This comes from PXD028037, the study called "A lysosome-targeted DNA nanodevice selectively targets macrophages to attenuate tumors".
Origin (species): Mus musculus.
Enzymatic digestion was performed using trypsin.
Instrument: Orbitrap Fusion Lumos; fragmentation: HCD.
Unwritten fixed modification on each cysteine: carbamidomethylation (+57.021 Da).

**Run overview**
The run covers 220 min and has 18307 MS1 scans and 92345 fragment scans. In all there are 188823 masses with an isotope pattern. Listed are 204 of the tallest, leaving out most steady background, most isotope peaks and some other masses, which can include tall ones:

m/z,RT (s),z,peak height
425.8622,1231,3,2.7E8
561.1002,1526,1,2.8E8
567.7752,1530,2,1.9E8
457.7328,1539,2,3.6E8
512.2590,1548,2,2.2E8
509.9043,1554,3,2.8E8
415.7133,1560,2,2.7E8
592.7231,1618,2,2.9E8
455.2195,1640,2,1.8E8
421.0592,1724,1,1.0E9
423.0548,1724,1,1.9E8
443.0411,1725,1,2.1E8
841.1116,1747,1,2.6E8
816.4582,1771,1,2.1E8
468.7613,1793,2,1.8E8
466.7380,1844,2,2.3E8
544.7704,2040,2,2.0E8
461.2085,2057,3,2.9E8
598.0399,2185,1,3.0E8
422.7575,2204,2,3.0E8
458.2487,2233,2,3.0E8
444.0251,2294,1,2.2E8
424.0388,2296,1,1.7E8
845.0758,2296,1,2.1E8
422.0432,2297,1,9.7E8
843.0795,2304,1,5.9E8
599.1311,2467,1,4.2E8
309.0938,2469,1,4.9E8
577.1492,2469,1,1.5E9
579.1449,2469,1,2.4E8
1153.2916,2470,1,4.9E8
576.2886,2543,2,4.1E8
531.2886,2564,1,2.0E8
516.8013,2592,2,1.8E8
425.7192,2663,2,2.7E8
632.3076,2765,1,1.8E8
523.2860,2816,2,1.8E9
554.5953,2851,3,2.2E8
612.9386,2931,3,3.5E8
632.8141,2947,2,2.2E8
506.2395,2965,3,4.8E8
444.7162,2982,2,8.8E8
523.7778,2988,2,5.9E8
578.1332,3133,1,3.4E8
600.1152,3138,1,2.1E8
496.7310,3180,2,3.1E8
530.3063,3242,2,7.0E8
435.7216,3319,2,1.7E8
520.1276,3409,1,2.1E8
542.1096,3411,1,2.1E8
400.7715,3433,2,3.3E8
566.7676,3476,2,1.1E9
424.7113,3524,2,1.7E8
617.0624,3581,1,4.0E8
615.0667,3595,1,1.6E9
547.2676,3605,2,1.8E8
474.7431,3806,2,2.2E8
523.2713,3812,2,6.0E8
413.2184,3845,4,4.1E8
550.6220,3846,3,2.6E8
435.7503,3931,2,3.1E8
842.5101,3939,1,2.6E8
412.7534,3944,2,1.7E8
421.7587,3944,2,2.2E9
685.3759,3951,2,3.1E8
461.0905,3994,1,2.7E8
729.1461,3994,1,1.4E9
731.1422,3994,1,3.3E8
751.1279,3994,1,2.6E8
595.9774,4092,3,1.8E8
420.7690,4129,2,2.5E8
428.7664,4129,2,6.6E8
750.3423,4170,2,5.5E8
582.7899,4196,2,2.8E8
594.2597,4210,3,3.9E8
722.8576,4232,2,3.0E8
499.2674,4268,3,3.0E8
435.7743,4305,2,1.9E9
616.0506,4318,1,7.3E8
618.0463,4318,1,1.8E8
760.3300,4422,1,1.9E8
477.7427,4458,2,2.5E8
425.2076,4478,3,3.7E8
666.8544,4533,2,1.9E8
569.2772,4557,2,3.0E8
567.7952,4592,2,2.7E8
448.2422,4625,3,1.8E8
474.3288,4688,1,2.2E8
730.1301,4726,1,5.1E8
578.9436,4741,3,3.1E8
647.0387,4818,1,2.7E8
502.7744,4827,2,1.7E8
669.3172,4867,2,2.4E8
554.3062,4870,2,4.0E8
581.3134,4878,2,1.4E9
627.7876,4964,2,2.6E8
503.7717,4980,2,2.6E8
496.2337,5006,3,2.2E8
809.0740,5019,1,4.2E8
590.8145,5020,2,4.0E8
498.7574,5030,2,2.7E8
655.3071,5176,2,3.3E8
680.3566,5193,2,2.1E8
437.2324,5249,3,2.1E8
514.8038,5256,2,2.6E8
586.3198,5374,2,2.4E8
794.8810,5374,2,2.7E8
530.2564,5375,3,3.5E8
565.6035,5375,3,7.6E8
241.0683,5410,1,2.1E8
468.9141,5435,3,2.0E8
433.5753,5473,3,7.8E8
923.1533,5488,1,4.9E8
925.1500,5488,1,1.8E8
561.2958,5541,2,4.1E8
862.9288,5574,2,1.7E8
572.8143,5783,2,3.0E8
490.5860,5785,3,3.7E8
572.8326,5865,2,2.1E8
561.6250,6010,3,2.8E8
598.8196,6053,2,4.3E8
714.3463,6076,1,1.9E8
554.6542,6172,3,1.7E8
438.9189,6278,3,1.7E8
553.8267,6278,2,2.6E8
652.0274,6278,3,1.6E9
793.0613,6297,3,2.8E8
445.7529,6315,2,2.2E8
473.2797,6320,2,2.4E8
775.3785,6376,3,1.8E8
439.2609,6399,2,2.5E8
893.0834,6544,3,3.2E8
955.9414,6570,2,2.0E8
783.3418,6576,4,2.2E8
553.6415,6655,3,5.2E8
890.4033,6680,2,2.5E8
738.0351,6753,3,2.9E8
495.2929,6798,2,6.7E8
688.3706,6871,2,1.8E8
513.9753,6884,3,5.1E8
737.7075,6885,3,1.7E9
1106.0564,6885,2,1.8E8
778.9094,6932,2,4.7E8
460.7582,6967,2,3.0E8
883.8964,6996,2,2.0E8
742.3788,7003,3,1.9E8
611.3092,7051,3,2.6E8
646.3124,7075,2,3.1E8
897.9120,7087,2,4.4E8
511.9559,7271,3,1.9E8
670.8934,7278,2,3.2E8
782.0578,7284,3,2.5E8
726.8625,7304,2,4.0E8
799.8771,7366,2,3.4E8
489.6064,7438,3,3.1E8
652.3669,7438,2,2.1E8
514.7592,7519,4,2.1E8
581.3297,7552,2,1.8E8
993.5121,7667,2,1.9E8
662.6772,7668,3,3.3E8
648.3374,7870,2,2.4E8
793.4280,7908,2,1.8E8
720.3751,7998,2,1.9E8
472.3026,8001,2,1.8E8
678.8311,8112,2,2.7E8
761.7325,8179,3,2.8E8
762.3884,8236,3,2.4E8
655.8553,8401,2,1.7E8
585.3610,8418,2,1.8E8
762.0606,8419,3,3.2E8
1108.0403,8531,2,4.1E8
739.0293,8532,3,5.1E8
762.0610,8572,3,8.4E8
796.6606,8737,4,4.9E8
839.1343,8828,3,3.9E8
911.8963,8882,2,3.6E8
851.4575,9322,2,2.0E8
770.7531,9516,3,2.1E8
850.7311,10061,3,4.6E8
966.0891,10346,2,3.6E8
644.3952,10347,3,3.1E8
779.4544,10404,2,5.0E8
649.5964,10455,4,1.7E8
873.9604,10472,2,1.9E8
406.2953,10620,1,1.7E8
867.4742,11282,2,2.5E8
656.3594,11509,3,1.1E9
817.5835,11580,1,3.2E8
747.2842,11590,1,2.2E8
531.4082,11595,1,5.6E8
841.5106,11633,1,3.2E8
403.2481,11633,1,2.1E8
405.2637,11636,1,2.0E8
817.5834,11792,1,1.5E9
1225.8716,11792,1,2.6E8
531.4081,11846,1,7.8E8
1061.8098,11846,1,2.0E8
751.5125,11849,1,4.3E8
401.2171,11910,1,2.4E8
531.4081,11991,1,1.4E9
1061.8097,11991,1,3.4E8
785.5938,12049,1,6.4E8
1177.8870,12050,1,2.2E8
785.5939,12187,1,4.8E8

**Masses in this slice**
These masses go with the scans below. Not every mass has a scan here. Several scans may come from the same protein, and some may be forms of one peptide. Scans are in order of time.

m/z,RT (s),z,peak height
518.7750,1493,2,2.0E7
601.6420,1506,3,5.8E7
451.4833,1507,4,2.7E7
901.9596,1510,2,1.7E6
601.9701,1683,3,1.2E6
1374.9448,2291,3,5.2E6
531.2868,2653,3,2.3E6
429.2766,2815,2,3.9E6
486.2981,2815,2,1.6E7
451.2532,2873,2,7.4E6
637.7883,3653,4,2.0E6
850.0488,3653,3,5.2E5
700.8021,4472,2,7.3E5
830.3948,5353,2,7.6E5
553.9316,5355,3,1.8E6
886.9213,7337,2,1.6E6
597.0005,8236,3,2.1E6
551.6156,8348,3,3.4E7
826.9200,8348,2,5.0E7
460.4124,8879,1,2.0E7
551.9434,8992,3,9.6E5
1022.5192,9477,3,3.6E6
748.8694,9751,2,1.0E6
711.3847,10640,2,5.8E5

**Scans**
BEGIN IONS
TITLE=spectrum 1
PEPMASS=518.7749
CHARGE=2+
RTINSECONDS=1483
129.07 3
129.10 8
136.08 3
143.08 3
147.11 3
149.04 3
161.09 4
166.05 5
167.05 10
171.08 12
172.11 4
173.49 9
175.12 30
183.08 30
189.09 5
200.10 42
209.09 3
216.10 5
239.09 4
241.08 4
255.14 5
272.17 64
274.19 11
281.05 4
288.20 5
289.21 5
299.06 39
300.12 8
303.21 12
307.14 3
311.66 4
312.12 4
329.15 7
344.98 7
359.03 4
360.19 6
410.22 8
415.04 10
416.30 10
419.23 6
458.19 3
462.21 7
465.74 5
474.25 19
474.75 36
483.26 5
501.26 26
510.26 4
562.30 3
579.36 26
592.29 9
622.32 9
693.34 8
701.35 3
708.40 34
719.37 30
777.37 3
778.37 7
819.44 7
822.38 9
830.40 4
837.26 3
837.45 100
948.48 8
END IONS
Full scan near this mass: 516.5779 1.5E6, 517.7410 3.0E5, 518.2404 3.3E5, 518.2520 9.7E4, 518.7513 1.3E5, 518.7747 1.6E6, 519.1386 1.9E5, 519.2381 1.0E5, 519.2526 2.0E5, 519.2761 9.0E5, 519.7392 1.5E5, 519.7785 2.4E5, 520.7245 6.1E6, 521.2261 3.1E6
Top candidate: AQEEYIKR
ID confidence: confident, 99%
Could also be: -
Source protein: Fructose-bisphosphate aldolase A (Aldoa, P05064)
Explained peaks:
mz,ion
136.08,imm Y
172.11,a2
175.12,y1
183.08,b2-NH3
200.10,b2
303.21,y2
312.12,b3-NH3
329.15,b3
410.22,y6-H2O++
416.30,y3
419.23,y6++
458.19,b4
474.25,y7-H2O++
474.75,y7-NH3++
483.26,y7++
510.26,p-NH3++
579.36,y4
708.40,y5
819.44,y6-H2O
837.45,y6
948.48,y7-NH3

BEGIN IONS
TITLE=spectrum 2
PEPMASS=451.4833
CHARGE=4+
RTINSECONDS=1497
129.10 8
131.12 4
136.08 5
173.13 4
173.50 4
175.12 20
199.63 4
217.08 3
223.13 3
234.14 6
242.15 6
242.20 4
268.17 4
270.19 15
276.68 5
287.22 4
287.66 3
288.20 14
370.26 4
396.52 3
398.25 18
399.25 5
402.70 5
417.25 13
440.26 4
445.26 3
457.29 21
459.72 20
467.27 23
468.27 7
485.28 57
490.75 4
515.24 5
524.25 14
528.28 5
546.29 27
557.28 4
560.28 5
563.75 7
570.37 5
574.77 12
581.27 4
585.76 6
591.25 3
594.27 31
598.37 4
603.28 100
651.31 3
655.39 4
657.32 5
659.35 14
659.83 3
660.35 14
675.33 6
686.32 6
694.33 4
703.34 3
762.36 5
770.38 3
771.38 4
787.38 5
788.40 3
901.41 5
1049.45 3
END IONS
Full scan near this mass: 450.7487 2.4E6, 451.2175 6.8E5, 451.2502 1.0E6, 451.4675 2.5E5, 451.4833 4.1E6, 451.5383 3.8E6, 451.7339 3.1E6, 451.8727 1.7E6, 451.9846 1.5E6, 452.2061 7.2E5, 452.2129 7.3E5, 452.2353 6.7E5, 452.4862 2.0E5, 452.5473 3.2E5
Top candidate: RLQSIGTENTEENRR
ID confidence: confident, 99%
Could also be: -
Source protein: Fructose-bisphosphate aldolase A (Aldoa, P05064)
Explained peaks:
mz,ion
175.12,y1
199.63,b3++
223.13,y3++
234.14,b4-H2O++
242.15,int(LQ)
242.20,a2
270.19,b2
287.66,y4++
370.26,a3
398.25,b3
402.70,y6++
445.26,y3
457.29,a4
459.72,y7++
467.27,b4-H2O
485.28,b4
515.24,y8-H2O++
524.25,y8++
557.28,y4-NH3
570.37,a5
574.77,y9++
594.27,y10-H2O++
598.37,b5
603.28,y10++
651.31,y11-NH3++
655.39,b6
659.83,y11++
686.32,y5-NH3
694.33,y12-H2O++
901.41,y7-NH3

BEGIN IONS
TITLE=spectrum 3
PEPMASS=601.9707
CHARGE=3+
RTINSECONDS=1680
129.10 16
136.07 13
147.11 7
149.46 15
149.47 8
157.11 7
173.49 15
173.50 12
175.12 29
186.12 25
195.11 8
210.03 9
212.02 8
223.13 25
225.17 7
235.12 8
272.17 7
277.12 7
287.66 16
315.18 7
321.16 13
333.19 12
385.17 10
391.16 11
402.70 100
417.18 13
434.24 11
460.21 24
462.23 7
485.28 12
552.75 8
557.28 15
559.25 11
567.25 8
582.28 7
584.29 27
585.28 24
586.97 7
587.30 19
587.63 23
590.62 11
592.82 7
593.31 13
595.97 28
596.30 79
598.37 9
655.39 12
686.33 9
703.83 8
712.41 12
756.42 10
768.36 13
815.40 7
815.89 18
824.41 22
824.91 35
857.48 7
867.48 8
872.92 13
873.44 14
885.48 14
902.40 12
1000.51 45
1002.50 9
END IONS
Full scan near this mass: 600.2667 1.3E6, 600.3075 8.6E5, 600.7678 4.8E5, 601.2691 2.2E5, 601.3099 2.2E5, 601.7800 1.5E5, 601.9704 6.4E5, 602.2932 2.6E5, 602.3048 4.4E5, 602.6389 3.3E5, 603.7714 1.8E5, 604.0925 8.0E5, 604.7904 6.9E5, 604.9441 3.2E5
Compared with scan 2, the neutral mass is about 0.99 Da heavier. Shared peaks include that scan's b4, b5, b6, y1, y3++, y4++ and y6++. Shifted by that mass, divided by the ion's charge: scan 2's y7++ to 460.21.
Top candidate: RLQSIGTEN[Deamidated]TEENRR
ID confidence: confident, 99%
Could also be: -
Source protein: Fructose-bisphosphate aldolase A (Aldoa, P05064)
Explained peaks:
mz,ion
157.11,y1-H2O
175.12,y1
223.13,y3++
287.66,y4++
402.70,y6++
434.24,b8-H2O++
460.21,y7++
485.28,b4
557.28,y4-NH3
595.97,p-H2O+++
596.30,p-NH3+++
598.37,b5
655.39,b6
686.33,y5-NH3
703.83,y12++
815.40,b14++
815.89,y14-NH3++
824.41,y14++
824.91,y14++ M+1
857.48,a8
867.48,b8-H2O
885.48,b8
902.40,y7-NH3
1000.51,b9

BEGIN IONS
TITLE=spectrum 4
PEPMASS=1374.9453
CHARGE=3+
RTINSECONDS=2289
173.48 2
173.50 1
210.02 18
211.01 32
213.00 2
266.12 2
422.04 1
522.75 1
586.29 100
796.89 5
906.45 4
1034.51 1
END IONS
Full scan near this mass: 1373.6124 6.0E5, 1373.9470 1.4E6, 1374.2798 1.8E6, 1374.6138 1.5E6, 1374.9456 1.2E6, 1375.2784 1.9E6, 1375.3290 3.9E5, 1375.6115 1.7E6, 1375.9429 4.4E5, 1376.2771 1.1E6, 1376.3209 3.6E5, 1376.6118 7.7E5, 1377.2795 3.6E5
Top candidate: DTLGWLLPEMDLDDPSDLGCSQGSKRSGCVCSFYEK
ID confidence: possible, 60%
Could also be: something else [possible, 40%]
Source protein: Uncharacterized protein (Gm7467, Q3UQC9), if the peptide is right
Explained peaks:
mz,ion
586.29,y4

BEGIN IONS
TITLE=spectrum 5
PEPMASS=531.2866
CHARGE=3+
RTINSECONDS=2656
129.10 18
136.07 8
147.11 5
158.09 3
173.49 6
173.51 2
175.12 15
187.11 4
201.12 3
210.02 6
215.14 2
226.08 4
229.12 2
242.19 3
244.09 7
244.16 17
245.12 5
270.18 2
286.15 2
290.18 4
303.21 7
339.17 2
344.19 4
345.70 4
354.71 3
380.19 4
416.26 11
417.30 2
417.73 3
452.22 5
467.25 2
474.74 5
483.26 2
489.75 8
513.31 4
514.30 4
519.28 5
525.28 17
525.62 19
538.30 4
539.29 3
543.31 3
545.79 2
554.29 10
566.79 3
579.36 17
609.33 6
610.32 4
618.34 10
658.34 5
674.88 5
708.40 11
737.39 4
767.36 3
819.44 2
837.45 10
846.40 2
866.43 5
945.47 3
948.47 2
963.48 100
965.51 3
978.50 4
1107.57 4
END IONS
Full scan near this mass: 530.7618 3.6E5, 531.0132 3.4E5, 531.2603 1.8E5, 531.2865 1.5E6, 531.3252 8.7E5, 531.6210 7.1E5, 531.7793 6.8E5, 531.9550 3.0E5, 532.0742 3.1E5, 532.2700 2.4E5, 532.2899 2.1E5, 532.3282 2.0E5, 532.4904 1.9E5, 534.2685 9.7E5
Relative to scan 1, the neutral mass is about 555.30 Da heavier. Shared peaks include scan 1's y1, y2, y4, y5, y6 and y7++.
Top candidate: ENLKAAQEEYIKR
ID confidence: confident, 99%
Could also be: -
Source protein: Fructose-bisphosphate aldolase A (Aldoa, P05064)
Explained peaks:
mz,ion
136.07,imm Y
158.09,y1-NH3
175.12,y1
226.08,b2-H2O
242.19,int(LK)
244.09,b2
290.18,y4++
303.21,y2
339.17,b3-H2O
345.70,y5-H2O++
354.71,y5++
474.74,y7-NH3++
483.26,y7++
525.28,p-H2O+++
525.62,p-NH3+++
538.30,b5-H2O
545.79,y9-NH3++
554.29,y9++
579.36,y4
609.33,b6-H2O
610.32,b6-NH3
618.34,y10++
674.88,y11++
708.40,y5
737.39,b7-H2O
819.44,y6-H2O
837.45,y6
866.43,b8-H2O
948.47,y7-NH3
965.51,y7
1107.57,y9

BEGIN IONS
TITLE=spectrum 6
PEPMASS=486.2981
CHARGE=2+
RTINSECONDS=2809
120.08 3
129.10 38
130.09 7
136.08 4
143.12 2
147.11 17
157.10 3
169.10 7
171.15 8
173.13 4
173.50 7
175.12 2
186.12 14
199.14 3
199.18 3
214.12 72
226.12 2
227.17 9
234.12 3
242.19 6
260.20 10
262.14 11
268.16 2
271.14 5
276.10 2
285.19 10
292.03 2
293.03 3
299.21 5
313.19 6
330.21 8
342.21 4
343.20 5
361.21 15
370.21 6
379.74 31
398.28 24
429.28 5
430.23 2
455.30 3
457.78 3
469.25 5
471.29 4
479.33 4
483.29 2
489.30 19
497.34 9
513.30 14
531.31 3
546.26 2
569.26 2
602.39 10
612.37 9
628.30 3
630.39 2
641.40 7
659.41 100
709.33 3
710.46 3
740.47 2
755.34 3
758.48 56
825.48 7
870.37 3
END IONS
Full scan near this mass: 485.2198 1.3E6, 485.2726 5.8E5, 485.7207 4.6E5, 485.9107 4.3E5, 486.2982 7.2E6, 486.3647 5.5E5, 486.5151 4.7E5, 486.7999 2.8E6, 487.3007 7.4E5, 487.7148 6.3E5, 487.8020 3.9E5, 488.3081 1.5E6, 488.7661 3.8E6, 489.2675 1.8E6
Top candidate: GGVVGIKVDK
ID confidence: confident, 99%
Could also be: -
Source protein: Fructose-bisphosphate aldolase A (Aldoa, P05064)
Explained peaks:
mz,ion
129.10,y1-H2O
130.09,y1-NH3
147.11,y1
157.10,int(GV)
171.15,int(VV-CO)
186.12,a3
199.14,int(VV)
214.12,b3
242.19,int(IK)
262.14,y2
285.19,a4
299.21,int(GIK)
313.19,b4
330.21,y6++
342.21,a5
343.20,y3-H2O
361.21,y3
370.21,b5
379.74,y7++
398.28,int(VGIK)
429.28,y8++
455.30,a6
457.78,y9++
471.29,y4-H2O
483.29,b6
489.30,y4
602.39,y5
641.40,y6-H2O
659.41,y6
710.46,b8
740.47,y7-H2O
758.48,y7
825.48,b9

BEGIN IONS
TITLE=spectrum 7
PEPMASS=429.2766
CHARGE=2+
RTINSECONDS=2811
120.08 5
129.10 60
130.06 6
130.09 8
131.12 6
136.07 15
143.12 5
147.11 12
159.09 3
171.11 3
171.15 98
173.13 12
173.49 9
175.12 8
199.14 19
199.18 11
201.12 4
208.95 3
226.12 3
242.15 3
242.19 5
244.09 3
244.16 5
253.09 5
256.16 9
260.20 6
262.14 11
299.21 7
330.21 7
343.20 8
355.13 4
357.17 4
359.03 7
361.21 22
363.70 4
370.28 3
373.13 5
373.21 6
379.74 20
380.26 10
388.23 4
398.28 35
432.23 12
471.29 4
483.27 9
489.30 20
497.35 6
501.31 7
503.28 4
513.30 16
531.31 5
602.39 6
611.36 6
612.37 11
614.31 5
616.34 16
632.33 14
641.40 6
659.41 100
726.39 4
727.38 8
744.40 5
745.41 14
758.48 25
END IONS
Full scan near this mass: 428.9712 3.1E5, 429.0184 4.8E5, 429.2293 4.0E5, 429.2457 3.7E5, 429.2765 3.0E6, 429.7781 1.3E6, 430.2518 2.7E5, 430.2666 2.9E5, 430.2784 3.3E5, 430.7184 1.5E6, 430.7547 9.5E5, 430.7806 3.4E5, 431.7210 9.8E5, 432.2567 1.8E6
Against scan 6, this peptide measures about 114.04 Da lighter. The two peak together, so the shorter may have broken off the longer in the ion source. The peaks in common include that scan's y2, y3, y4, y5, y6, y6++, y7 and y7++. Moved by the same mass: scan 6's b4 to 199.14 (b2 here), b5 to 256.16 (b3 here).
Top candidate: VVGIKVDK
ID confidence: confident, 99%
Could also be: -
Source protein: Fructose-bisphosphate aldolase A (Aldoa, P05064)
Explained peaks:
mz,ion
129.10,y1-H2O
130.09,y1-NH3
143.12,int(GI-CO)
147.11,y1
171.11,int(GI)
171.15,a2
199.14,b2
242.19,int(IK)
256.16,b3
262.14,y2
299.21,int(GIK)
330.21,y6++
343.20,y3-H2O
361.21,y3
379.74,y7++
398.28,int(VGIK)
471.29,y4-H2O
489.30,y4
497.35,b5
602.39,y5
641.40,y6-H2O
659.41,y6
758.48,y7

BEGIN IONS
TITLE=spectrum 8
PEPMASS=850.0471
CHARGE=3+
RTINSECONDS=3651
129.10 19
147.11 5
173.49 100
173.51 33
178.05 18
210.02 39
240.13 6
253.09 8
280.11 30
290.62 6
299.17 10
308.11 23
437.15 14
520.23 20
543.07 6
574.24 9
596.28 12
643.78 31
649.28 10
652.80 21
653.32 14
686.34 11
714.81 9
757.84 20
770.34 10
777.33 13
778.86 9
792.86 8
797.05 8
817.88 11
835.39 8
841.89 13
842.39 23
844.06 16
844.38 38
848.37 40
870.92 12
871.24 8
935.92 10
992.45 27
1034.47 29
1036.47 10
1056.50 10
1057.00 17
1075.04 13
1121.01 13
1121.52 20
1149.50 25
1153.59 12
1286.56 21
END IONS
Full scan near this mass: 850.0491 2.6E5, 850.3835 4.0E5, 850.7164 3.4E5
Top candidate: CFEKNEAIQAAHDSVAQEGQCR
ID confidence: confident, 99%
Could also be: -
Source protein: Ubiquitin carboxyl-terminal hydrolase isozyme L1 (Uchl1, Q9R0P9)
Explained peaks:
mz,ion
253.09,int(HD)
280.11,a2
299.17,int(VAQ)
308.11,b2
437.15,b3
520.23,y4
596.28,b10++
643.78,y11++
649.28,y5
714.81,y13++
757.84,b13++
770.34,y14-NH3++
777.33,y6
778.86,y14++
835.39,y15++
841.89,b15-H2O++
842.39,b15-NH3++
844.06,p-H2O+++
844.38,p-NH3+++
848.37,y7
870.92,y16++
992.45,b8
1034.47,y9
1056.50,y19++
1057.00,y19++ M+1
1121.01,y20++
1121.52,y20++ M+1
1149.50,y10
1286.56,y11

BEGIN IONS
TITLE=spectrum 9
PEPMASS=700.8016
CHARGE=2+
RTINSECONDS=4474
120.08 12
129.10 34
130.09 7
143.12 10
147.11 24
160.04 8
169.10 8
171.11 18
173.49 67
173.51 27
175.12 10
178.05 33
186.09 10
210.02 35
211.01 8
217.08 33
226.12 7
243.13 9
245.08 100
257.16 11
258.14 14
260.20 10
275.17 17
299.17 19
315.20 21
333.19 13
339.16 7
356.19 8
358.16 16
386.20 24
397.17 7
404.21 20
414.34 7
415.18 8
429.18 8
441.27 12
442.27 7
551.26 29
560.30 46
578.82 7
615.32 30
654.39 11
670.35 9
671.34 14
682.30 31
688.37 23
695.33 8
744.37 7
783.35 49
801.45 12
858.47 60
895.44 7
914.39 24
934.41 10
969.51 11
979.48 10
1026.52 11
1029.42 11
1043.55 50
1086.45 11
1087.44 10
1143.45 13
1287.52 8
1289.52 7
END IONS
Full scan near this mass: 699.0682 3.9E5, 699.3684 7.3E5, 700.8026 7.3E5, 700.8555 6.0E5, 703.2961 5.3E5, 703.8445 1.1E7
Top candidate: LGSGGDMTMSMTGR
ID confidence: confident, 99%
Could also be: -
Source protein: Coiled-coil domain-containing protein 9 (Ccdc9, Q8VC31)
Explained peaks:
mz,ion
143.12,a2
171.11,b2
175.12,y1
258.14,b3
333.19,y3
551.26,y5
682.30,y6
783.35,y7
914.39,y8
1029.42,y9
1086.45,y10
1143.45,y11
1287.52,y13

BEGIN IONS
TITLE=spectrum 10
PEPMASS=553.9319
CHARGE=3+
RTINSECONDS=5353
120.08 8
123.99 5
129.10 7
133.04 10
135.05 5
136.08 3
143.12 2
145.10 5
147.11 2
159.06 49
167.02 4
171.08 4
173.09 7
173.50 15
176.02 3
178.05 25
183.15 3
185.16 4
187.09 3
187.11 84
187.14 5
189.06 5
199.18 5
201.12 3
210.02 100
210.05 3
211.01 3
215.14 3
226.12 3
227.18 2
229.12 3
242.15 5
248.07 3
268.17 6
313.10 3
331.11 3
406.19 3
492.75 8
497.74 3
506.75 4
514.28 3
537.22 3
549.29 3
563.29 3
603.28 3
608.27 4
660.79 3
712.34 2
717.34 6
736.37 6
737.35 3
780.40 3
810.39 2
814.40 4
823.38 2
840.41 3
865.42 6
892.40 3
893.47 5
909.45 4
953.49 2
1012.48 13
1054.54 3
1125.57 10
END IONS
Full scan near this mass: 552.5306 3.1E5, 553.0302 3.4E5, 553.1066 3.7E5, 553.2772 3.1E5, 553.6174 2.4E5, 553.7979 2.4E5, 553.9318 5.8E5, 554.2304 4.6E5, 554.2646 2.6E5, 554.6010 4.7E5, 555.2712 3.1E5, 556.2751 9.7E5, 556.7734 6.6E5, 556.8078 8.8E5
Top candidate: ATLQEGHQFLCSTPA
ID confidence: probable, 90%
Could also be: -
Source protein: Bis(5'-nucleosyl)-tetraphosphatase [asymmetrical] (Nudt2, P56380)
Explained peaks:
mz,ion
120.08,imm F
133.04,imm C(cam)
145.10,a2
173.09,b2
187.11,y2
268.17,b3-H2O
497.74,b9-H2O++
506.75,b9++
563.29,b10++
737.35,b7
865.42,b8
1012.48,b9
1125.57,b10

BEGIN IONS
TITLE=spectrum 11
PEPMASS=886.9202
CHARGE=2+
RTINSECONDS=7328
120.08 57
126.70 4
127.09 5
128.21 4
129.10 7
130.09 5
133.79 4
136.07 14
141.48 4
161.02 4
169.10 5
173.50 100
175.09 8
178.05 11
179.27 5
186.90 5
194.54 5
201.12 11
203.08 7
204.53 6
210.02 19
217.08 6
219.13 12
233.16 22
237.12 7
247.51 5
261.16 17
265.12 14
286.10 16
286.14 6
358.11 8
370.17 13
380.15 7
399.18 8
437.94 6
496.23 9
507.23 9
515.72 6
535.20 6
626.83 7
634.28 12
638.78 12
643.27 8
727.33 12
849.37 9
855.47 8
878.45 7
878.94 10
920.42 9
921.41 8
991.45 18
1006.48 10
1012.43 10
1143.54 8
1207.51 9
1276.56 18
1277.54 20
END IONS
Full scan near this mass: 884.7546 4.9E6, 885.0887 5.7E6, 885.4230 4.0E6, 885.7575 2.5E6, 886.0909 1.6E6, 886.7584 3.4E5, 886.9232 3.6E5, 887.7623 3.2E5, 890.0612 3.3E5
Top candidate: YTPSGQSGAAASESLFIS
ID confidence: probable, 90%
Could also be: -
Source protein: Fructose-bisphosphate aldolase A (Aldoa, P05064)
Explained peaks:
mz,ion
120.08,imm F
136.07,imm Y
201.12,y2-H2O
219.13,y2
237.12,a2
265.12,b2
286.14,int(TPS)
370.17,int(PSGQ)
634.28,b6
849.37,b9
920.42,b10
991.45,b11
1207.51,b13
1276.56,b14-H2O
1277.54,b14-NH3

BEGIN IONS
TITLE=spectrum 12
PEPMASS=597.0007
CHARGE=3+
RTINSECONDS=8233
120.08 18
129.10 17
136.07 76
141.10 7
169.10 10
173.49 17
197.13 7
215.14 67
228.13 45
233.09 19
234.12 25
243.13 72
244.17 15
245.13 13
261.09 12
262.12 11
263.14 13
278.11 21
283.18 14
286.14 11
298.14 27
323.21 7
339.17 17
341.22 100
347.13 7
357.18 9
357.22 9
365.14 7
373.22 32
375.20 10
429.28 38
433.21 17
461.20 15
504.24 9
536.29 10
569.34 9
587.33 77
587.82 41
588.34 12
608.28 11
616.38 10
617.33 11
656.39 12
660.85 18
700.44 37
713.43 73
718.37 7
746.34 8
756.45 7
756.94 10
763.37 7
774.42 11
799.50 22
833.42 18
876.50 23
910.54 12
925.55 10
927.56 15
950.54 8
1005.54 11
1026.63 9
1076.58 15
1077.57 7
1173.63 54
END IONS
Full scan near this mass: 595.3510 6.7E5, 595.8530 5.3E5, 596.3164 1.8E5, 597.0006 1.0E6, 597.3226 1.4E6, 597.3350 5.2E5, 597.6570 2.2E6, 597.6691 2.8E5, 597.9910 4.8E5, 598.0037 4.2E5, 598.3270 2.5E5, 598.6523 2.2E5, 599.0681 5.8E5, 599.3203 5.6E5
Top candidate: YNSLGDLVQVLGTPGKK
ID confidence: confident, 99%
Could also be: -
Source protein: NHL repeat-containing protein 3 (Nhlrc3, Q8CCH2)
Explained peaks:
mz,ion
129.10,y1-H2O
136.07,imm Y
261.09,b2-NH3
278.11,b2
283.18,int(PGK)
286.14,int(LGD)
347.13,b3-H2O
365.14,b3
429.28,y4
461.20,b4-NH3
569.34,y6-H2O
656.39,y13++
700.44,y7
746.34,b7-NH3
799.50,y8
910.54,y9-NH3
927.56,y9
1026.63,y10
Apparently also in the isolation window: IEINFPAEYPFKPPK, 3+, precursor 597.32. Ions: b2 243.13, y2 244.17, y3 341.22, y5 616.38, b5 617.33, y6 713.43, y7 876.50, y8 1005.54, y9 1076.58, y10 1173.63

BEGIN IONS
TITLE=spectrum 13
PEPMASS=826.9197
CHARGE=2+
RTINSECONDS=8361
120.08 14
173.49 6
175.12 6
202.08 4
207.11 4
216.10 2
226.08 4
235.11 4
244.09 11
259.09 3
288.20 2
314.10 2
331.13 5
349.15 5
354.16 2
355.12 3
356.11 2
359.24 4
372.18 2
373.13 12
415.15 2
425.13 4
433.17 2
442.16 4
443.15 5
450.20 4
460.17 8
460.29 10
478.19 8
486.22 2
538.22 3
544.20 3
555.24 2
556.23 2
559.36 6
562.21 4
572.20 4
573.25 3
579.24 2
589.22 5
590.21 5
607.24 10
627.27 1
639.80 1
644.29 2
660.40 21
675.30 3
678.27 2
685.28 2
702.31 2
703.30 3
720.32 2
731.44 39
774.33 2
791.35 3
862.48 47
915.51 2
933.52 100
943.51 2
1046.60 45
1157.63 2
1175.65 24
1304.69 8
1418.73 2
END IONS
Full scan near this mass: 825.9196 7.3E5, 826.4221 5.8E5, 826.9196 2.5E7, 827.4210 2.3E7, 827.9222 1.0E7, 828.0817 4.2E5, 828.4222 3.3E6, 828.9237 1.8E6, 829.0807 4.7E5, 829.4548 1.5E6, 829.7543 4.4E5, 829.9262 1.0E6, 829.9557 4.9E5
Top candidate: FSNEEIAMATVTALR
ID confidence: confident, 99%
Could also be: -
Source protein: Fructose-bisphosphate aldolase A (Aldoa, P05064)
Explained peaks:
mz,ion
120.08,imm F
175.12,y1
202.08,int(SN)
207.11,a2
216.10,int(NE-CO)
226.08,int(NE-H2O)
235.11,b2
244.09,int(NE)
259.09,int(EE)
288.20,y2
349.15,b3
354.16,int(EEI-H2O)
355.12,int(NEE-H2O)
359.24,y3
372.18,int(EEI)
373.13,int(NEE)
450.20,a4
460.17,int(SNEE)
460.29,y4
478.19,b4
486.22,int(NEEI)
559.36,y5
579.24,a5
589.22,b5-H2O
590.21,b5-NH3
607.24,b5
660.40,y6
702.31,b6-H2O
703.30,b6-NH3
720.32,b6
731.44,y7
774.33,b7-NH3
791.35,b7
862.48,y8
915.51,y9-H2O
933.52,y9
1046.60,y10
1157.63,y11-H2O
1175.65,y11
1304.69,y12
1418.73,y13

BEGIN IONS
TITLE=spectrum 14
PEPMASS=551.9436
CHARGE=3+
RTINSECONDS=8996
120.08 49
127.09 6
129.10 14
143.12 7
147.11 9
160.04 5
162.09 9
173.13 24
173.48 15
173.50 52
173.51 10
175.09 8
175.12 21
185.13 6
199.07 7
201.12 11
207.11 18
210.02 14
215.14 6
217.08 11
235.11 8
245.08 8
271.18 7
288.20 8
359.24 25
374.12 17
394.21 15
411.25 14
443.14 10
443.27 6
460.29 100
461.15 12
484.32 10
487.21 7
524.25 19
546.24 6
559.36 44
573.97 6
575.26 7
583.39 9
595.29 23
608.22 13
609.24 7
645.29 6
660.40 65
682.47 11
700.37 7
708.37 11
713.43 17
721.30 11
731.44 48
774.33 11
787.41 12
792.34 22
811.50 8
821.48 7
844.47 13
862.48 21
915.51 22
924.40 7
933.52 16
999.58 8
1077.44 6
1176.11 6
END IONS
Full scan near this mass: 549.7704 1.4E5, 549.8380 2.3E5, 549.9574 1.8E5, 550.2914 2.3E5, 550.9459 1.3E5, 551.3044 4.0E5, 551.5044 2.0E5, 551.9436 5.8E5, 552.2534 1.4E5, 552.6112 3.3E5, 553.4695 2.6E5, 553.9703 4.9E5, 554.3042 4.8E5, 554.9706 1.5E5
Against scan 13, the neutral mass is about 0.98 Da heavier. Shared peaks include scan 13's y2, y3, y4, y5, y6, y7, y8 and y9. Moved by the same mass: that scan's b5 to 608.22, b6 to 721.30, b7 to 792.34.
Top candidate: FSN[Deamidated]EEIAMATVTALR
ID confidence: probable, 95%
Could also be: -
Source protein: Fructose-bisphosphate aldolase A (Aldoa, P05064)
Explained peaks:
mz,ion
120.08,imm F
173.13,int(TV-CO)
175.12,y1
185.13,int(IA)
201.12,int(TV)
207.11,a2
217.08,int(N[Deamidated]E-CO)
235.11,b2
245.08,int(N[Deamidated]E)
271.18,y2-NH3
288.20,y2
359.24,y3
374.12,int(N[Deamidated]EE)
443.27,y4-NH3
460.29,y4
461.15,int(SN[Deamidated]EE)
487.21,int(N[Deamidated]EEI)
559.36,y5
608.22,b5
660.40,y6
713.43,y7-H2O
721.30,b6
731.44,y7
774.33,b7-H2O
792.34,b7
844.47,y8-H2O
862.48,y8
915.51,y9-H2O
933.52,y9
1077.44,b10-H2O

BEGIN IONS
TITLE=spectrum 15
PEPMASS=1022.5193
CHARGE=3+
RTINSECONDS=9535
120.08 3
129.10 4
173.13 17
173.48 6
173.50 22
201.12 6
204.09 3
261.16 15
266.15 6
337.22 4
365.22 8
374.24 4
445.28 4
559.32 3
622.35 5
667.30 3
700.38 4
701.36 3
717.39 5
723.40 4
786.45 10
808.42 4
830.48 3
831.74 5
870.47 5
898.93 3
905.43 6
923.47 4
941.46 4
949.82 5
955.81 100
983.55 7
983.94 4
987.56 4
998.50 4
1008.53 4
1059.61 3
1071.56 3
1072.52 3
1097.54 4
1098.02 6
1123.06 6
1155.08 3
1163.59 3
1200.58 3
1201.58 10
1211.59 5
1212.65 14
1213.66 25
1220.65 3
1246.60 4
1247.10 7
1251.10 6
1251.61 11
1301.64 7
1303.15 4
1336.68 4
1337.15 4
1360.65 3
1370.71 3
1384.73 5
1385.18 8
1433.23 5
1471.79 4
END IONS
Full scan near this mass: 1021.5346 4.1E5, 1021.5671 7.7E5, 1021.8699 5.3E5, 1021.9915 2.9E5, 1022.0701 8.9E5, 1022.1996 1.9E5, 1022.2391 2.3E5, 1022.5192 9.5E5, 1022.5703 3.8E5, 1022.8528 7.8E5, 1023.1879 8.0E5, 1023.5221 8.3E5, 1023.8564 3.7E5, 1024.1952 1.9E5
Top candidate: TVPPAVTGVTFLSGGQSEEEASINLNAINK with a sodium ion in place of a proton (+21.982 Da); the site is not settled
ID confidence: possible, 40%
Could also be: something else [possible, 60%]
Source protein: Fructose-bisphosphate aldolase A (Aldoa, P05064), if the peptide is right
Explained peaks:
mz,ion
120.08,imm F
129.10,y1-H2O
173.13,a2
201.12,b2
261.16,y2
374.24,y3
445.28,y4
559.32,y5
723.40,b8
786.45,y7
955.81,y28+++
998.50,y19++
1200.58,y23++
1251.10,y24++
1251.61,y24++ M+1
1384.73,b15
1433.23,y28++

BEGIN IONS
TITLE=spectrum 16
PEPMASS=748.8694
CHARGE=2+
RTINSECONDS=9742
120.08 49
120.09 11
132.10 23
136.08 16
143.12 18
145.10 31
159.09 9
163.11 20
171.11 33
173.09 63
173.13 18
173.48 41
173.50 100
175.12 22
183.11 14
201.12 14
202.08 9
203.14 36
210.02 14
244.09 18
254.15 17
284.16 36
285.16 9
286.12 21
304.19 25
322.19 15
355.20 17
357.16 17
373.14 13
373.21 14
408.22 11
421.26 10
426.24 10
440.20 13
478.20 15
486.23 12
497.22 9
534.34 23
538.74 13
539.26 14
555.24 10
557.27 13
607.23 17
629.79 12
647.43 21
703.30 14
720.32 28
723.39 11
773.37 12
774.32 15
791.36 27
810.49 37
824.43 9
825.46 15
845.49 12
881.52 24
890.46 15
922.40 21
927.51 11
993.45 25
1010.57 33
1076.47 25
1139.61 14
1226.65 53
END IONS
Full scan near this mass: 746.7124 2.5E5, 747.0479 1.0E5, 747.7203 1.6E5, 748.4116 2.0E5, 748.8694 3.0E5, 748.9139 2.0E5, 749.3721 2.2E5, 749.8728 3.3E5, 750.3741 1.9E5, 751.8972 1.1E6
Compared with scan 13, the neutral mass is about 156.10 Da lighter. The peaks in common include that scan's b4, b5, b6 and b7. Shifted by that mass: scan 13's y2 to 132.10 (y1 here), y3 to 203.14 (y2 here), y4 to 304.19 (y3 here).
Top candidate: FSNEEIAMATVTAL
ID confidence: confident, 99%
Could also be: -
Source protein: Fructose-bisphosphate aldolase A (Aldoa, P05064)
Explained peaks:
mz,ion
120.08,imm F
132.10,y1
203.14,y2
304.19,y3
373.14,int(NEE)
373.21,int(ATVT)
478.20,b4
607.23,b5
703.30,b6-NH3
720.32,b6
774.32,b7-NH3
791.36,b7
922.40,b8
1076.47,b10-H2O

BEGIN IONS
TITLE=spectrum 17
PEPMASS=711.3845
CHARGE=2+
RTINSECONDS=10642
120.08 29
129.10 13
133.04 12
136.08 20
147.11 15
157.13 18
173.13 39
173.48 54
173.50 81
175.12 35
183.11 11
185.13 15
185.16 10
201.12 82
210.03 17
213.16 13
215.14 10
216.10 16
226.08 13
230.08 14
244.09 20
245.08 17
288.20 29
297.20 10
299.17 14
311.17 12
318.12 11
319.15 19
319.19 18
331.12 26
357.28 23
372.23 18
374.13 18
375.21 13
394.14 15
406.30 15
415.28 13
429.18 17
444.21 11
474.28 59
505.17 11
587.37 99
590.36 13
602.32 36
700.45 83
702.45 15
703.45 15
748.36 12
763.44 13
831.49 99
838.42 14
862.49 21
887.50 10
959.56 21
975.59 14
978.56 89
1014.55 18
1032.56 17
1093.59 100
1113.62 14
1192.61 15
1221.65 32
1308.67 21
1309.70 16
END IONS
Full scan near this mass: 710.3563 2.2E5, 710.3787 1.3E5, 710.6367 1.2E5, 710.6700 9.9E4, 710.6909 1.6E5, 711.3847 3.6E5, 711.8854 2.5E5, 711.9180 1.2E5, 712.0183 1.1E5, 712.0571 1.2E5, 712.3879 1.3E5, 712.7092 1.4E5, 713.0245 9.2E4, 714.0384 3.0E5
Top candidate: LSQDFMILWLR
ID confidence: confident, 99%
Could also be: -
Source protein: NHL repeat-containing protein 3 (Nhlrc3, Q8CCH2)
Explained peaks:
mz,ion
120.08,imm F
173.13,a2
175.12,y1
183.11,b2-H2O
201.12,b2
216.10,int(SQ)
244.09,int(QD)
288.20,y2
311.17,b3-H2O
331.12,int(SQD)
394.14,int(DFM)
444.21,b4
474.28,y3
587.37,y4
602.32,y9-H2O++
700.45,y5
831.49,y6
978.56,y7
1093.59,y8
1221.65,y9
1308.67,y10

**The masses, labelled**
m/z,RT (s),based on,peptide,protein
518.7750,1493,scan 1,AQEEYIKR,Aldoa
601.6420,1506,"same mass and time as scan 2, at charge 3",RLQSIGTENTEENRR,Aldoa
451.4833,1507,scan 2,RLQSIGTENTEENRR,Aldoa
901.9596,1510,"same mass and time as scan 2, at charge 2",RLQSIGTENTEENRR,Aldoa
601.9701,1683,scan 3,RLQSIGTEN[Deamidated]TEENRR,Aldoa
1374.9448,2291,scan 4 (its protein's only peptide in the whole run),DTLGWLLPEMDLDDPSDLGCSQGSKRSGCVCSFYEK (uncertain),"Uncharacterized protein (Q3UQC9), if the peptide is right (rests on one peptide)"
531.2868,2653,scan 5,ENLKAAQEEYIKR,Aldoa
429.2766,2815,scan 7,VVGIKVDK,Aldoa
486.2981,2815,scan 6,GGVVGIKVDK,Aldoa
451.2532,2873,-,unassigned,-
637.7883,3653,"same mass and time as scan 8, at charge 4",CFEKNEAIQAAHDSVAQEGQCR,Uchl1
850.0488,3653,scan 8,CFEKNEAIQAAHDSVAQEGQCR,Uchl1
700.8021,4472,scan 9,LGSGGDMTMSMTGR,Ccdc9
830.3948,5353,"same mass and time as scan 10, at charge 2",ATLQEGHQFLCSTPA,Nudt2
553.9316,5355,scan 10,ATLQEGHQFLCSTPA,Nudt2
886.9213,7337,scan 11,YTPSGQSGAAASESLFIS,Aldoa
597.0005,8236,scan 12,YNSLGDLVQVLGTPGKK,Nhlrc3
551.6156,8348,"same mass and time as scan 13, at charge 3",FSNEEIAMATVTALR,Aldoa
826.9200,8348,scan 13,FSNEEIAMATVTALR,Aldoa
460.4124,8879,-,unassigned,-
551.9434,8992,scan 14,FSN[Deamidated]EEIAMATVTALR,Aldoa
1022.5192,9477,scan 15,"TVPPAVTGVTFLSGGQSEEEASINLNAINK plus a sodium ion in place of a proton (+21.982 Da), site not determined (only a guess)","Aldoa, if the peptide is right"
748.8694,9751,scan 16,FSNEEIAMATVTAL,Aldoa
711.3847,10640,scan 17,LSQDFMILWLR,Nhlrc3

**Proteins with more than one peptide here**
- Scans 1, 2, 3, 5, 6, 7, 11, 13, 14 and 16: 8 peptides of Fructose-bisphosphate aldolase A (Aldoa, P05064). These scans cover residues 43-57, 102-111, 244-258, 319-331 and 343-360 of its 364 residues. Scan 15 may belong here too.
- Scans 12 and 17: 2 peptides of NHL repeat-containing protein 3 (Nhlrc3, Q8CCH2). These scans cover residues 138-154 and 193-203 of its 347 residues.